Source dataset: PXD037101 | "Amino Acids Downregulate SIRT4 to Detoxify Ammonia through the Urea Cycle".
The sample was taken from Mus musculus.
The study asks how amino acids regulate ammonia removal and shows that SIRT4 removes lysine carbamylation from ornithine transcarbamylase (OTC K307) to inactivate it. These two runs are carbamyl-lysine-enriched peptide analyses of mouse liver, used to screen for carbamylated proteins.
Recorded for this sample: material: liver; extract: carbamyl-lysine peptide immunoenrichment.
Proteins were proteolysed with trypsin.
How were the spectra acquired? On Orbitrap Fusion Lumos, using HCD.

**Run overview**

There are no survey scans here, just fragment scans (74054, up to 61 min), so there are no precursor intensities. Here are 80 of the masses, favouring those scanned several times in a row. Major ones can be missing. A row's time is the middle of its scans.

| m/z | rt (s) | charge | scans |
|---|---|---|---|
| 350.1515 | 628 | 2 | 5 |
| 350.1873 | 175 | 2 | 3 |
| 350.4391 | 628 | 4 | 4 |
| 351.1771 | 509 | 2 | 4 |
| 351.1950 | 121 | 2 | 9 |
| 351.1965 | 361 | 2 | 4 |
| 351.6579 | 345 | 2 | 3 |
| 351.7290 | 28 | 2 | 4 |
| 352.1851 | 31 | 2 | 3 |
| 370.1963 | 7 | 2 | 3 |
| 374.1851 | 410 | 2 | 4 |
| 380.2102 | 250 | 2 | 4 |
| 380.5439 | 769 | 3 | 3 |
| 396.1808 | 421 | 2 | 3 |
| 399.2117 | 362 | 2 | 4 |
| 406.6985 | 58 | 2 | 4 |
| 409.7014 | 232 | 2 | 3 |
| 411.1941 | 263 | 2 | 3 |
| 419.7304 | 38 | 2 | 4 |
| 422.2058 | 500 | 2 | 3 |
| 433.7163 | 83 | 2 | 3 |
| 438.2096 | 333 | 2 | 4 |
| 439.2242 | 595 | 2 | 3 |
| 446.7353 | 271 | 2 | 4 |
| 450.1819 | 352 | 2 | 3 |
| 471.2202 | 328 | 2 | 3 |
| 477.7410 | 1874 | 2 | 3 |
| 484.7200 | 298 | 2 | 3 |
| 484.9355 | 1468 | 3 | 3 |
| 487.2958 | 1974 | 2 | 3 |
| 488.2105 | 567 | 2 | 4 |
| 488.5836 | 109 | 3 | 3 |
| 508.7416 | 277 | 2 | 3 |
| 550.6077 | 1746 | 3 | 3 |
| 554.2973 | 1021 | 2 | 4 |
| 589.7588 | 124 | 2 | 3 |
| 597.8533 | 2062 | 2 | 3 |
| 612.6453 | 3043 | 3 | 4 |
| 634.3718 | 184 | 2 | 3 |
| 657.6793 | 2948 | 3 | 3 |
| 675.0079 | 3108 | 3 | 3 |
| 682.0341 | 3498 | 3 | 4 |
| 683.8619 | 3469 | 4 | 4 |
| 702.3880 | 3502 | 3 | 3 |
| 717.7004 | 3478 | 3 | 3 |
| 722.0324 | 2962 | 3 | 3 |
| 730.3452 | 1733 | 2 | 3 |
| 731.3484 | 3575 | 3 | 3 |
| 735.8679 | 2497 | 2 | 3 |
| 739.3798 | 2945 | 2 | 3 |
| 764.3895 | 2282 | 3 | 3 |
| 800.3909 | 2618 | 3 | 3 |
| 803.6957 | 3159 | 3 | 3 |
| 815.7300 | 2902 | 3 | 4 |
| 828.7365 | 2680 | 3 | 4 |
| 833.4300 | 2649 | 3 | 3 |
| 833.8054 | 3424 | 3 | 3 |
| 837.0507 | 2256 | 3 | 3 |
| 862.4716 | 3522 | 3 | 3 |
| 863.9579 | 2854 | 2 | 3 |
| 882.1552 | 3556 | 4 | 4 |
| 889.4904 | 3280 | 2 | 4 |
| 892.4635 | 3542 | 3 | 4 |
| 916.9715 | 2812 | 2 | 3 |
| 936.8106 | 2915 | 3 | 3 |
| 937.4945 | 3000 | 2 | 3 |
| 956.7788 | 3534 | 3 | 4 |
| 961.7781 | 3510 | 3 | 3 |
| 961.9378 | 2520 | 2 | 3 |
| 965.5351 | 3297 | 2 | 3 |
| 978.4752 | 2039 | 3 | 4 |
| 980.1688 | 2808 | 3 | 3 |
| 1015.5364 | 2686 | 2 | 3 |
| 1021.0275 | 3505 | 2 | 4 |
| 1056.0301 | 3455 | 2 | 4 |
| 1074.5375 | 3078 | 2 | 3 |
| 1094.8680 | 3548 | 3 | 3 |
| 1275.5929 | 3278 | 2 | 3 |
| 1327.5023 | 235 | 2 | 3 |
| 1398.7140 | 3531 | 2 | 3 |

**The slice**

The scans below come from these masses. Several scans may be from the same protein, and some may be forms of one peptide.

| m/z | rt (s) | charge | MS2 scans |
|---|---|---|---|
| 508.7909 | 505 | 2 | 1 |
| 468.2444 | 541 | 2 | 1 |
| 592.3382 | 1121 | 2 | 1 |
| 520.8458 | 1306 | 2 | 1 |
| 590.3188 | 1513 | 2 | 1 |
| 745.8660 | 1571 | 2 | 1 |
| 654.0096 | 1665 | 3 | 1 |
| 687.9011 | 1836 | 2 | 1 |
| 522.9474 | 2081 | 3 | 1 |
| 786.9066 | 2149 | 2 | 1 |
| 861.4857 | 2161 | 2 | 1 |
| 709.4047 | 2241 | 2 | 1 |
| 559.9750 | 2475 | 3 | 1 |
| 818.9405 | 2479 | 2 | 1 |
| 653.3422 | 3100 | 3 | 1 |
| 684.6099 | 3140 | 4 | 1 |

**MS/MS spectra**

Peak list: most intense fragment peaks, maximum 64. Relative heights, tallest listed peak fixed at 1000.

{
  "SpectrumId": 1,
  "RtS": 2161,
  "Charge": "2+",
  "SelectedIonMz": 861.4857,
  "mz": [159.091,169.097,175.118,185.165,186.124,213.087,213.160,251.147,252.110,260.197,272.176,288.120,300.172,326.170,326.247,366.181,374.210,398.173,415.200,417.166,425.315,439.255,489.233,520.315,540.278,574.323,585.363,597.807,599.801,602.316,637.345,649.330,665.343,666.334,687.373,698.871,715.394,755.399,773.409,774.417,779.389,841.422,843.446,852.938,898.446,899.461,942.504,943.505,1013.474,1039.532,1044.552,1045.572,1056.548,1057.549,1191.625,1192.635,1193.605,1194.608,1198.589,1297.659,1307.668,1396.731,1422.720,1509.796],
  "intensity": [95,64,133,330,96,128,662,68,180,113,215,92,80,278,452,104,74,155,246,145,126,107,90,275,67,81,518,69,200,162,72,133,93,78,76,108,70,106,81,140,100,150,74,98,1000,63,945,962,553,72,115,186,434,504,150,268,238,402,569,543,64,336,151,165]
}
Call: VIIVVK(+57.02)DGPGFYTTR
Estimated confidence: 75%
Source protein: Trifunctional enzyme subunit alpha, mitochondrial (Hadha, Q8BMS1), if the peptide is right
Labelled peaks: y_1 at 175.118 | a_2 at 185.165 | b_2 at 213.160 | b_3 at 326.247 | b_4 at 425.315 | y_4 at 540.278 | y_10++ at 599.801 | y_11++ at 649.330 | y_12++ at 698.871 | b_13-NH3++ at 715.394 | y_13++ at 755.399 | b_14++ at 774.417 | y_7 at 841.422 | y_8 at 898.446 | y_9 at 1013.474 | y_10 at 1198.589 | y_11 at 1297.659 | y_12 at 1396.731 | y_13 at 1509.796

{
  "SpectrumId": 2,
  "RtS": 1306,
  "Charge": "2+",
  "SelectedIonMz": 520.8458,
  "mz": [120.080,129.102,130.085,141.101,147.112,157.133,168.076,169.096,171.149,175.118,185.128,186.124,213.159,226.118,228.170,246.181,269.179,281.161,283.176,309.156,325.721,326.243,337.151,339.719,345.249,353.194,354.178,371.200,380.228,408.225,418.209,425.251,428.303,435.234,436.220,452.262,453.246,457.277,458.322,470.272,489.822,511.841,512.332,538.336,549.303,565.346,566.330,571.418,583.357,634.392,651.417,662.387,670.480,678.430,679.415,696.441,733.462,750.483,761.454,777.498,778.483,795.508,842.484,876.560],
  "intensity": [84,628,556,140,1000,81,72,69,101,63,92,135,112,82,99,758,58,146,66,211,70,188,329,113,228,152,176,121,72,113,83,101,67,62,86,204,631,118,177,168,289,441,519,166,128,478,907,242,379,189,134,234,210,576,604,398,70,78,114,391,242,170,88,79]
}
Call: QGK(+57.02)VIIVVK
Estimated confidence: 70%
Source protein: Trifunctional enzyme subunit alpha, mitochondrial (Hadha, Q8BMS1), if the peptide is right
Labelled peaks: y_1-H2O at 129.102 | y_1-NH3 at 130.085 | y_1 at 147.112 | b_2-H2O at 168.076 | internal-VI at 213.159 | y_2-H2O at 228.170 | y_2 at 246.181 | b_5-H2O++ at 283.176 | internal-VII at 326.243 | b_6-H2O++ at 339.719 | y_3 at 345.249 | b_3-H2O at 353.194 | b_3-NH3 at 354.178 | b_3 at 371.200 | y_7++ at 428.303 | b_4-H2O at 452.262 | b_4-NH3 at 453.246 | b_4 at 470.272 | p-H2O++ at 511.841 | p-NH3++ at 512.332 | b_5-H2O at 565.346 | b_5-NH3 at 566.330 | y_5 at 571.418 | b_5 at 583.357 | y_6 at 670.480 | b_6-H2O at 678.430 | b_6-NH3 at 679.415 | b_6 at 696.441 | b_7-H2O at 777.498 | b_7-NH3 at 778.483 | b_7 at 795.508 | b_8-H2O at 876.560

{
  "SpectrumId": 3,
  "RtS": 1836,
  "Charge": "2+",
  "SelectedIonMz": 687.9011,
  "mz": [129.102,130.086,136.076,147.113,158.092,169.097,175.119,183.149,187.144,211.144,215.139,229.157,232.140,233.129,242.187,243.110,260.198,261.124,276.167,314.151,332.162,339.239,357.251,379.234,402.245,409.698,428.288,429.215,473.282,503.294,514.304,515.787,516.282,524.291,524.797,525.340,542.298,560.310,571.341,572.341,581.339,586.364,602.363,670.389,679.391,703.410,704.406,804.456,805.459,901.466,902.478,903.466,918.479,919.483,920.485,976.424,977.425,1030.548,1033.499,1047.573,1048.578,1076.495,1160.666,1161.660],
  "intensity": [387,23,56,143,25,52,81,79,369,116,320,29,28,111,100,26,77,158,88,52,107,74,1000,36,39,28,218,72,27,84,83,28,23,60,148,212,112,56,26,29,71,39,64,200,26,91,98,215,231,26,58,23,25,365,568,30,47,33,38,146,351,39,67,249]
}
Call: TLLKDTTVTGLGR
Estimated confidence: 99%
Source protein: Trifunctional enzyme subunit alpha, mitochondrial (Hadha, Q8BMS1)
Labelled peaks: y_1-NH3 at 158.092 | y_1 at 175.119 | a_2 at 187.144 | b_2 at 215.139 | y_2 at 232.140 | y_4 at 402.245 | y_5 at 503.294 | b_10++ at 515.787 | y_10++ at 524.291 | b_5 at 571.341 | b_11++ at 572.341 | y_6 at 602.363 | p-NH3++ at 679.391 | y_7 at 703.410 | y_8 at 804.456 | y_9-H2O at 901.466 | y_9 at 919.483 | y_10-NH3 at 1030.548 | y_10 at 1047.573 | y_11 at 1160.666

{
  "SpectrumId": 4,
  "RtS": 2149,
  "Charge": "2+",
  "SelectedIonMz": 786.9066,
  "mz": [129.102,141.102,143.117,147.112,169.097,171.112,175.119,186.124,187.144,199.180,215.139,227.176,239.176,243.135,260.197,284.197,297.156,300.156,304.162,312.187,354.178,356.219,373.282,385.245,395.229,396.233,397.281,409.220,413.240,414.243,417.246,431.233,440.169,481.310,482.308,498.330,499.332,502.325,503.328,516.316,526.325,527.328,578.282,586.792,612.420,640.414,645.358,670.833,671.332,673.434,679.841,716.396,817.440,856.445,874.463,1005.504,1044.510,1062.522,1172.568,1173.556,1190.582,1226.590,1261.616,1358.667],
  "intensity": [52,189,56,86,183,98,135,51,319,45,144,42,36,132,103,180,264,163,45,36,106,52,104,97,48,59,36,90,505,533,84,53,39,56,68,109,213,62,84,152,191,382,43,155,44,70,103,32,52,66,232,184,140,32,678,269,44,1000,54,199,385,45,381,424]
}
Call: TLPAQGMGTAEVLER
Estimated confidence: 99%
Source protein: Sphingosine-1-phosphate lyase 1 (Sgpl1, Q8R0X7)
Labelled peaks: internal-PA-CO at 141.102 | internal-PA at 169.097 | y_1 at 175.119 | a_2 at 187.144 | b_2 at 215.139 | internal-LE at 243.135 | a_3 at 284.197 | internal-PAQ at 297.156 | internal-AEV at 300.156 | y_2 at 304.162 | b_3 at 312.187 | internal-PAQG at 354.178 | y_7++ at 409.220 | internal-AEVL at 413.240 | y_3 at 417.246 | y_4 at 516.316 | y_11-H2O++ at 586.792 | y_5 at 645.358 | y_13-H2O++ at 670.833 | y_13-NH3++ at 671.332 | y_13++ at 679.841 | y_6 at 716.396 | y_7 at 817.440 | y_8-H2O at 856.445 | y_8 at 874.463 | y_9 at 1005.504 | y_10-H2O at 1044.510 | y_10 at 1062.522 | y_11-H2O at 1172.568 | y_11-NH3 at 1173.556 | y_11 at 1190.582 | y_12 at 1261.616 | y_13 at 1358.667

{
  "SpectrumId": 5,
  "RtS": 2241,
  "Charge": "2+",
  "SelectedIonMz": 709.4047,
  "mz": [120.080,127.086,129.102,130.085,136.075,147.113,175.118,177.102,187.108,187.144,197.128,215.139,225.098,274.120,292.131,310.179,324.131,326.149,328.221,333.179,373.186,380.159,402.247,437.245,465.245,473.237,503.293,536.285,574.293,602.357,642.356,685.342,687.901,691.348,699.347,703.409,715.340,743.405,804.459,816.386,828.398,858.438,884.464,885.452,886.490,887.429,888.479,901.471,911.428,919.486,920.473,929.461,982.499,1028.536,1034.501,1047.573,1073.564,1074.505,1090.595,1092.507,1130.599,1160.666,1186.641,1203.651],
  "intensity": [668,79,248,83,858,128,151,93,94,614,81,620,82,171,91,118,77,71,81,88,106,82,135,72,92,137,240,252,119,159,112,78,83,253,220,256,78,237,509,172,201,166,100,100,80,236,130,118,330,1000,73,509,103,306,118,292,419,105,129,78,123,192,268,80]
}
Against scan 3, this peptide measures about 43.01 Da heavier. Recurring here: that scan's b_2, y_1, y_4, y_5, y_6, y_7, y_8 and y_9. Shifted by that mass: scan 3's y_10 to 1090.595, y_11 to 1203.651.
Call: TLLK(+43.01)DTTVTGLGR
Estimated confidence: 90%
Source protein: Trifunctional enzyme subunit alpha, mitochondrial (Hadha, Q8BMS1)
Labelled peaks: y_1 at 175.118 | a_2 at 187.144 | b_2-H2O at 197.128 | b_2 at 215.139 | b_3 at 328.221 | y_4 at 402.247 | y_5 at 503.293 | y_6 at 602.357 | y_7 at 703.409 | y_8 at 804.459 | y_9-H2O at 901.471 | y_9 at 919.486 | b_10 at 1073.564 | y_10 at 1090.595 | y_11-NH3 at 1186.641 | y_11 at 1203.651

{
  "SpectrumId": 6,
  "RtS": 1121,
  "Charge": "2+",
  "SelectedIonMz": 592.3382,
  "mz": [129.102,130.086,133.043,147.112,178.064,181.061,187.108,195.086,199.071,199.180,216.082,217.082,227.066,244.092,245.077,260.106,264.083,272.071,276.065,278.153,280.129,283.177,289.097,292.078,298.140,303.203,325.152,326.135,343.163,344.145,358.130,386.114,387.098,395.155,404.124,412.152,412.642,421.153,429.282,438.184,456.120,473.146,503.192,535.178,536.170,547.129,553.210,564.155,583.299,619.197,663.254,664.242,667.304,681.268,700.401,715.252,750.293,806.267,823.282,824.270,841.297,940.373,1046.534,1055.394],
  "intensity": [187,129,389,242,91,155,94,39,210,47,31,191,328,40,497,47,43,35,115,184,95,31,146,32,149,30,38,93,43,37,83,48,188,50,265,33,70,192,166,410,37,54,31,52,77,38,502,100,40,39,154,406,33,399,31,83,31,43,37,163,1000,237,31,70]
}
Call: no reliable match

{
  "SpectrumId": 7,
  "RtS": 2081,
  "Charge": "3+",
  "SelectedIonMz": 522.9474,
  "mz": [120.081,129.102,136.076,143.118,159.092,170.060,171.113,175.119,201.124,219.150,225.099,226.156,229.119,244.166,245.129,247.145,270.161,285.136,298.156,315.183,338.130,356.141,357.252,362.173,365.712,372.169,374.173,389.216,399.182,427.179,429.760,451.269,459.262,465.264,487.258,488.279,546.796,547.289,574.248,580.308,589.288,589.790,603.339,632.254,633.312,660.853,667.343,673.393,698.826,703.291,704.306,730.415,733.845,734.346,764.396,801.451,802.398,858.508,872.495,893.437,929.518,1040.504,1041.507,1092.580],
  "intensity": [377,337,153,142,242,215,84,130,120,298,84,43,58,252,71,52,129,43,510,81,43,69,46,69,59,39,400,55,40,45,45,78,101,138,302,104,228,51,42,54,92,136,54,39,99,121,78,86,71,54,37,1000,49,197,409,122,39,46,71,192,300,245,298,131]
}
Call: FVDLYGAQK(+57.02)VVDR
Estimated confidence: 90%
Source protein: Trifunctional enzyme subunit alpha, mitochondrial (Hadha, Q8BMS1)
Labelled peaks: Imm-F at 120.081 | Imm-Y at 136.076 | y_1 at 175.119 | a_2 at 219.150 | b_2 at 247.145 | b_3 at 362.173 | y_3 at 389.216 | y_8++ at 465.264 | y_4 at 488.279 | y_9++ at 546.796 | y_10++ at 603.339 | y_11++ at 660.853 | y_5 at 673.393 | y_6 at 801.451 | y_7 at 872.495 | y_8 at 929.518 | y_9 at 1092.580

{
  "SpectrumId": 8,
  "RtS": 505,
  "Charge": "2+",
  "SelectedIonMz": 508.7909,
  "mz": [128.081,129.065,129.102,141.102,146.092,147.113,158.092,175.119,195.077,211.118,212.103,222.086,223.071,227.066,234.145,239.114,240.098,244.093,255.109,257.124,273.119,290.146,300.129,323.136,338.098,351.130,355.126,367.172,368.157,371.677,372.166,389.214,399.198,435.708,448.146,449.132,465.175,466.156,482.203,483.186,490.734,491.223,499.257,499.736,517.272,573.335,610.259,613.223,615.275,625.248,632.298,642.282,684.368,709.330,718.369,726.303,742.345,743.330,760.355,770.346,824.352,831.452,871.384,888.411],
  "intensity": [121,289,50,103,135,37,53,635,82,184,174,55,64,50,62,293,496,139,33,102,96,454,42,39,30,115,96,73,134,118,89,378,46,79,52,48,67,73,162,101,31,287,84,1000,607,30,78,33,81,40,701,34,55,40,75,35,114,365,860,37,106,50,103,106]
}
Call: K(+57.02)IEQQVSK
Estimated confidence: 40%
Source protein: Sphingosine-1-phosphate lyase 1 (Sgpl1, Q8R0X7), if the peptide is right
Labelled peaks: y_1-H2O at 129.102 | y_1 at 147.113 | y_2 at 234.145 | b_5 at 684.368 | y_6 at 718.369 | y_7 at 831.452

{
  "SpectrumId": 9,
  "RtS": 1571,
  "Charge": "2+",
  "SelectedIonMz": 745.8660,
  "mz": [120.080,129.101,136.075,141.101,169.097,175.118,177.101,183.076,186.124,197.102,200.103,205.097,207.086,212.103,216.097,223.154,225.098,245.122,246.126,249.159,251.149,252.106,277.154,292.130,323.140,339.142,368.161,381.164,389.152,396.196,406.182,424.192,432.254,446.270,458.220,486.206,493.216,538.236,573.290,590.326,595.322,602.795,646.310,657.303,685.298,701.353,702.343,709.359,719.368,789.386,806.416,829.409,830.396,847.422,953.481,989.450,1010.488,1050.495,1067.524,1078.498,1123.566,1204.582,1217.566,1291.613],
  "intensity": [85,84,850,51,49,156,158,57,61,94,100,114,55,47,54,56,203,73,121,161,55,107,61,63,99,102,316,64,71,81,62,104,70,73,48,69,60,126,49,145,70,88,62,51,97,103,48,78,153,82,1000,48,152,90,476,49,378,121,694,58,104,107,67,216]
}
Call: AQSHNFPNYGLSR
Estimated confidence: 90%
Source protein: Haloacid dehalogenase-like hydrolase domain-containing protein 3 (Hdhd3, Q9CYW4)
Labelled peaks: Imm-F at 120.080 | Imm-Y at 136.075 | y_1 at 175.118 | b_2-NH3 at 183.076 | internal-SH-CO at 197.102 | b_2 at 200.103 | internal-SH-H2O at 207.086 | internal-PN at 212.103 | internal-QS at 216.097 | internal-SH at 225.098 | y_2-NH3 at 245.122 | internal-SHN at 339.142 | a_4 at 396.196 | b_4-H2O at 406.182 | b_4 at 424.192 | y_4 at 432.254 | internal-SHNF at 486.206 | b_5 at 538.236 | y_5 at 595.322 | y_10++ at 602.795 | y_11++ at 646.310 | b_6 at 685.298 | y_6 at 709.359 | y_7-NH3 at 789.386 | y_7 at 806.416 | y_8 at 953.481 | y_9-NH3 at 1050.495 | y_9 at 1067.524 | y_10 at 1204.582 | y_11 at 1291.613

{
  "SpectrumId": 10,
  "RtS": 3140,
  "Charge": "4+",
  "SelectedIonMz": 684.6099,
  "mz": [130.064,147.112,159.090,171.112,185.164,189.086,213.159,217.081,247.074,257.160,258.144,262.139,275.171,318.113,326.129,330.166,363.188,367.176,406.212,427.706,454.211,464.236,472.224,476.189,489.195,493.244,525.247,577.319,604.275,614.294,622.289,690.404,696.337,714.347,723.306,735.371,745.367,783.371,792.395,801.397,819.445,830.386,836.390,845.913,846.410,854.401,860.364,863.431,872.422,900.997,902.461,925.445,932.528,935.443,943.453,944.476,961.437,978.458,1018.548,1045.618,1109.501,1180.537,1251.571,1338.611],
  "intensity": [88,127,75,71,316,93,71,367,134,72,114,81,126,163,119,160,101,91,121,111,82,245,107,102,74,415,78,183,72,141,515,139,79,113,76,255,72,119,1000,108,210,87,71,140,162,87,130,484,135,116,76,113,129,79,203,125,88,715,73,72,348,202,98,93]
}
Call: VIGMHYFSPVDK(+57.02)MQLLEIITTDK
Estimated confidence: 70%
Source protein: Trifunctional enzyme subunit alpha, mitochondrial (Hadha, Q8BMS1), if the peptide is right
Labelled peaks: y_1 at 147.112 | a_2 at 185.164 | b_2 at 213.159 | y_2 at 262.139 | internal-GMH at 326.129 | y_3 at 363.188 | y_4 at 464.236 | internal-GMHY at 489.195 | y_5 at 577.319 | y_6 at 690.404 | y_7 at 819.445 | b_14++ at 845.913 | b_14++ isotope at 846.410 | y_15++ at 900.997 | b_15++ at 902.461 | y_8 at 932.528 | b_8 at 935.443 | y_9 at 1045.618

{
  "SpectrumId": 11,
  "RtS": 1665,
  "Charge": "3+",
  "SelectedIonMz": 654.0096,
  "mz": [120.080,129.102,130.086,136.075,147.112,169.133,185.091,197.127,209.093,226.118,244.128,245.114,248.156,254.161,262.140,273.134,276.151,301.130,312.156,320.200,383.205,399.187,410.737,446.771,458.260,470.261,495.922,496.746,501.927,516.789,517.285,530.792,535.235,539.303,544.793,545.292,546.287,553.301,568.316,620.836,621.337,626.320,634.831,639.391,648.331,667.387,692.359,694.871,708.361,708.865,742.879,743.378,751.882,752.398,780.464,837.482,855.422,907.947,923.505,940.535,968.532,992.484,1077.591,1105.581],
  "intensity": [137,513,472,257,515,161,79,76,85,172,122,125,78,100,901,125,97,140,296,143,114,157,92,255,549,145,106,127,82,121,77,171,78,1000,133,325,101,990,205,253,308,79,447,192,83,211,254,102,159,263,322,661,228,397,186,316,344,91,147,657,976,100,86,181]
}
Call: RPEK(+57.02)VIGMHYFSPVDK
Estimated confidence: 90%
Source protein: Trifunctional enzyme subunit alpha, mitochondrial (Hadha, Q8BMS1)
Labelled peaks: Imm-F at 120.080 | y_1-H2O at 129.102 | y_1-NH3 at 130.086 | Imm-Y at 136.075 | y_1 at 147.112 | internal-PV-CO at 169.133 | internal-SP at 185.091 | internal-PV at 197.127 | y_2-H2O at 244.128 | y_2-NH3 at 245.114 | b_2 at 254.161 | y_2 at 262.140 | internal-HY-CO at 273.134 | b_4-NH3++ at 276.151 | internal-HY at 301.130 | internal-PVD at 312.156 | b_3 at 383.205 | internal-SPVD at 399.187 | b_7-NH3++ at 410.737 | y_4 at 458.260 | y_8++ at 496.746 | b_9-NH3++ at 544.793 | y_5 at 545.292 | b_9++ at 553.301 | b_4 at 568.316 | b_10-NH3++ at 626.320 | b_10++ at 634.831 | a_5 at 639.391 | p-NH3+++ at 648.331 | b_5 at 667.387 | y_6 at 692.359 | b_11++ at 708.361 | b_11++ isotope at 708.865 | b_12-H2O++ at 742.879 | b_12++ at 751.882 | b_6 at 780.464 | b_7 at 837.482 | y_7 at 855.422 | a_8 at 940.535 | b_8 at 968.532 | y_8 at 992.484 | a_9 at 1077.591 | b_9 at 1105.581

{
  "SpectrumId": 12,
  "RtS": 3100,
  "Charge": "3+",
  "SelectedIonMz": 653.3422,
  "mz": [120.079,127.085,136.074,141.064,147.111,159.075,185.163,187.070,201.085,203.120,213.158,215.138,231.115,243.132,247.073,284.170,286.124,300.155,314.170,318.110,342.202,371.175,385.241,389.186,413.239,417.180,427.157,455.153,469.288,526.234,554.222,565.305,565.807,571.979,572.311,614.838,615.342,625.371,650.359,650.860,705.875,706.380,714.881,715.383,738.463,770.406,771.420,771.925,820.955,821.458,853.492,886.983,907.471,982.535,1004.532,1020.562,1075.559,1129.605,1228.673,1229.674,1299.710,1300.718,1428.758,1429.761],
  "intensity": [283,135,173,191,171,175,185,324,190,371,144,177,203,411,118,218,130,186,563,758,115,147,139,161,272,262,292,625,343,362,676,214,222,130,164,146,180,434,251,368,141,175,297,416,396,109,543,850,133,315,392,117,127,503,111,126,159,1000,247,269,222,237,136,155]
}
Call: ADMVIEAVFEDLGVK(+57.02)HK
Estimated confidence: 90%
Source protein: Trifunctional enzyme subunit alpha, mitochondrial (Hadha, Q8BMS1)
Labelled peaks: Imm-F at 120.079 | y_1 at 147.111 | a_2 at 159.075 | internal-VI-CO at 185.163 | b_2 at 187.070 | internal-EA at 201.085 | internal-MV-CO at 203.120 | internal-VI at 213.158 | internal-IE-CO at 215.138 | internal-MV at 231.115 | internal-IE at 243.132 | internal-DM at 247.073 | y_2 at 284.170 | internal-EAV at 300.155 | internal-IEA at 314.170 | b_3 at 318.110 | internal-VIE at 342.202 | a_4 at 389.186 | internal-VIEA at 413.239 | b_4 at 417.180 | y_3 at 469.288 | y_9++ at 565.305 | y_9++ isotope at 565.807 | y_10++ at 614.838 | y_10++ isotope at 615.342 | y_5 at 625.371 | y_11++ at 650.359 | y_11++ isotope at 650.860 | y_12-H2O++ at 705.875 | y_12-H2O++ isotope at 706.380 | y_12++ at 714.881 | y_12++ isotope at 715.383 | y_6 at 738.463 | y_13++ at 771.420 | y_13++ isotope at 771.925 | y_14++ at 820.955 | y_7 at 853.492 | y_8 at 982.535 | y_9 at 1129.605 | y_10 at 1228.673 | y_10 isotope at 1229.674 | y_11 at 1299.710 | y_11 isotope at 1300.718 | y_12 at 1428.758 | y_12 isotope at 1429.761

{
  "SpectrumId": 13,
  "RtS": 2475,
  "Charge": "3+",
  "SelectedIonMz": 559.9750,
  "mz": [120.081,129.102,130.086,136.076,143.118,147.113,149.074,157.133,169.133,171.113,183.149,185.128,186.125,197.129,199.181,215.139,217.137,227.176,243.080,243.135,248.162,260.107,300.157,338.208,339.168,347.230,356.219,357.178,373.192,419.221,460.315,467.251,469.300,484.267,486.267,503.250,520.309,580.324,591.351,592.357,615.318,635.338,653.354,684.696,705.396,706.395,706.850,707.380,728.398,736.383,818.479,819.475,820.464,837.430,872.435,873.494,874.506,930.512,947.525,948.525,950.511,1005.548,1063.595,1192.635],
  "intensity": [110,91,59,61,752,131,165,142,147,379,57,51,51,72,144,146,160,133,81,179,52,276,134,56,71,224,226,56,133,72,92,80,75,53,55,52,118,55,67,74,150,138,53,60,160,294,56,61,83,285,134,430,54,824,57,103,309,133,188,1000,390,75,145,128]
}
Call: MQLLEIITTDK(+57.02)TSK
Estimated confidence: 70%
Source protein: Trifunctional enzyme subunit alpha, mitochondrial (Hadha, Q8BMS1), if the peptide is right
Labelled peaks: y_1-H2O at 129.102 | y_1-NH3 at 130.086 | y_1 at 147.113 | b_2-NH3 at 243.080 | b_2 at 260.107 | internal-LLE-H2O at 338.208 | internal-LLE at 356.219 | b_3 at 373.192 | y_7++ at 419.221 | y_8-NH3++ at 467.251 | internal-LLEI at 469.300 | b_4 at 486.267 | y_4 at 520.309 | b_5 at 615.318 | y_5 at 635.338 | y_11++ at 653.354 | b_6 at 728.398 | y_6 at 736.383 | y_7 at 837.430 | y_8 at 950.511 | y_9 at 1063.595 | y_10 at 1192.635

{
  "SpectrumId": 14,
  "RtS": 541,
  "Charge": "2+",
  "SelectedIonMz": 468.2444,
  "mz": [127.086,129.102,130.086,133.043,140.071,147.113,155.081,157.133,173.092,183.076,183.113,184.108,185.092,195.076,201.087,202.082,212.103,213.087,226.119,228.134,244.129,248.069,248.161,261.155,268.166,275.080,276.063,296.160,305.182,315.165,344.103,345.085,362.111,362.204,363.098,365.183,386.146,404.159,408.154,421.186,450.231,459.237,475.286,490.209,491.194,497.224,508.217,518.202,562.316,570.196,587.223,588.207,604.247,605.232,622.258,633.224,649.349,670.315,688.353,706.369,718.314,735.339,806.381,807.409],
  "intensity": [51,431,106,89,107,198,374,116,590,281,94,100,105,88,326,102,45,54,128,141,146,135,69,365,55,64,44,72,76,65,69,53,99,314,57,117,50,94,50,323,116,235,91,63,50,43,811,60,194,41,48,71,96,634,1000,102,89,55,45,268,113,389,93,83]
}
Call: QTGSSIGGTK
Estimated confidence: 99%
Source protein: TBC1 domain family member 9B (Tbc1d9b, Q5SVR0)
Labelled peaks: y_1-H2O at 129.102 | y_1-NH3 at 130.086 | y_1 at 147.113 | b_2-H2O at 212.103 | b_2-NH3 at 213.087 | y_2 at 248.161 | y_3 at 305.182 | y_4 at 362.204 | p-H2O++ at 459.237 | y_5 at 475.286 | y_6 at 562.316 | y_7 at 649.349 | b_8-H2O at 670.315 | y_8-H2O at 688.353 | y_8 at 706.369 | y_9 at 807.409
Another precursor seems to contribute: EALNSC(+57.02)NK/2 at m/z 468.22, with b_2 at 201.087 | y_2 at 261.155 | y_3 at 421.186 | y_4 at 508.217 | y_5 at 622.258 | y_6 at 735.339 | y_7 at 806.381

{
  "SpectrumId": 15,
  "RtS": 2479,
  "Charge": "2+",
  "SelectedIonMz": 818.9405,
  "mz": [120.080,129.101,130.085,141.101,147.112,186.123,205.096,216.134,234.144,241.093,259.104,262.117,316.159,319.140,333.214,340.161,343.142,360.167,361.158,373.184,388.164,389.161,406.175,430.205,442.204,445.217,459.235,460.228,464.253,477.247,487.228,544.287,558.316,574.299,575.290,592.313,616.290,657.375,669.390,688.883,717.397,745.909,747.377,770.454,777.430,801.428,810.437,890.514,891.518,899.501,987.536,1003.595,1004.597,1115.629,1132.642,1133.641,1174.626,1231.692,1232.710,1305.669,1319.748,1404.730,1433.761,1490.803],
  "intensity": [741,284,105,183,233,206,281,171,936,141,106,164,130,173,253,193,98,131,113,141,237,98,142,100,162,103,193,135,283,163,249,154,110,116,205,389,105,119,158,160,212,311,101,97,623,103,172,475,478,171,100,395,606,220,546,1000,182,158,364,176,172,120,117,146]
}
Call: FGGGSVELLK(+57.02)QMVSK
Estimated confidence: 90%
Source protein: Trifunctional enzyme subunit alpha, mitochondrial (Hadha, Q8BMS1)
Labelled peaks: Imm-F at 120.080 | y_1-H2O at 129.101 | y_1-NH3 at 130.085 | y_1 at 147.112 | b_2 at 205.096 | y_2-H2O at 216.134 | y_2 at 234.144 | internal-GGGS at 259.104 | b_3 at 262.117 | b_4 at 319.140 | y_3 at 333.214 | b_5-H2O at 388.164 | b_5 at 406.175 | y_4 at 464.253 | b_6-H2O at 487.228 | internal-K(+57.02)QMV at 544.287 | y_9-NH3++ at 558.316 | y_5-H2O at 574.299 | y_5-NH3 at 575.290 | y_5 at 592.313 | b_8 at 747.377 | y_6 at 777.430 | p-NH3++ at 810.437 | y_7 at 890.514 | y_7 isotope at 891.518 | y_8 at 1003.595 | y_9-NH3 at 1115.629 | y_9 at 1132.642 | y_10 at 1231.692

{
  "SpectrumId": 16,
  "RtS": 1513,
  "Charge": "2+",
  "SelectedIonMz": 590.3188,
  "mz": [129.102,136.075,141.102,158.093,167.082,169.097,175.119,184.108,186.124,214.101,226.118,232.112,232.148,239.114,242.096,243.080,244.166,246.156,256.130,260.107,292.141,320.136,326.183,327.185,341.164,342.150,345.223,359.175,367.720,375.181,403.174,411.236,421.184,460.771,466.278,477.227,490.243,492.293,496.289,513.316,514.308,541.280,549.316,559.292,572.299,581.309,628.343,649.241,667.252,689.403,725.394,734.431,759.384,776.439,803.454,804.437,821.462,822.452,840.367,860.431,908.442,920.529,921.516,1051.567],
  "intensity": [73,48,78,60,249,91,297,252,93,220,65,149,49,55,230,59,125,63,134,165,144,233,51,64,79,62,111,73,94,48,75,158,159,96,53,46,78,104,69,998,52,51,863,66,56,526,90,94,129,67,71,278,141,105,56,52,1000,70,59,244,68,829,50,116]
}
Call: QMVSK(+57.02)GFLGR
Estimated confidence: 90%
Source protein: Trifunctional enzyme subunit alpha, mitochondrial (Hadha, Q8BMS1)
Labelled peaks: y_1-NH3 at 158.093 | y_1 at 175.119 | a_2 at 232.112 | b_2-H2O at 242.096 | b_2-NH3 at 243.080 | b_2 at 260.107 | b_3-H2O at 341.164 | b_3-NH3 at 342.150 | y_3 at 345.223 | b_3 at 359.175 | y_6++ at 367.720 | y_7++ at 411.236 | y_8++ at 460.771 | y_4 at 492.293 | y_5 at 549.316 | p-H2O++ at 581.309 | y_6 at 734.431 | y_7-H2O at 803.454 | y_7-NH3 at 804.437 | y_7 at 821.462 | y_8 at 920.529 | y_9 at 1051.567

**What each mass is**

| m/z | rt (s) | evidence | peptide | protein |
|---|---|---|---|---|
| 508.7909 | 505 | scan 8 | K(+57.02)IEQQVSK (only a guess) | Sgpl1, if the peptide is right |
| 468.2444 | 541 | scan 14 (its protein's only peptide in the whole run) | QTGSSIGGTK | Tbc1d9b (rests on one peptide) |
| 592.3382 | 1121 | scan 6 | not assigned | - |
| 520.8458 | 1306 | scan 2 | QGK(+57.02)VIIVVK (uncertain) | Hadha, if the peptide is right |
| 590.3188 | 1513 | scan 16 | QMVSK(+57.02)GFLGR | Hadha |
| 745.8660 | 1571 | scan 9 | AQSHNFPNYGLSR | Hdhd3 |
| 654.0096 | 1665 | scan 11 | RPEK(+57.02)VIGMHYFSPVDK | Hadha |
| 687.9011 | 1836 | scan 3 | TLLKDTTVTGLGR | Hadha |
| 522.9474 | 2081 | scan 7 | FVDLYGAQK(+57.02)VVDR | Hadha |
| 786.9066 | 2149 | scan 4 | TLPAQGMGTAEVLER | Sgpl1 |
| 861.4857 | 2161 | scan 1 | VIIVVK(+57.02)DGPGFYTTR (uncertain) | Hadha, if the peptide is right |
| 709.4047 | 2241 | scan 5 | TLLK(+43.01)DTTVTGLGR | Hadha |
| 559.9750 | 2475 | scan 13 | MQLLEIITTDK(+57.02)TSK (uncertain) | Hadha, if the peptide is right |
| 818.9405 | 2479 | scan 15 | FGGGSVELLK(+57.02)QMVSK | Hadha |
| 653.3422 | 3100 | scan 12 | ADMVIEAVFEDLGVK(+57.02)HK | Hadha |
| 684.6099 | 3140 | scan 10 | VIGMHYFSPVDK(+57.02)MQLLEIITTDK (uncertain) | Hadha, if the peptide is right |

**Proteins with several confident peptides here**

- Scans 3, 5, 7, 11, 12, 15 and 16: 6 peptides of Trifunctional enzyme subunit alpha, mitochondrial (Hadha, Q8BMS1). These scans cover residues 387-399, 441-457, 490-505, 611-630 and 720-732 of its 763 residues. Scans 1, 2, 10 and 13 may belong here too.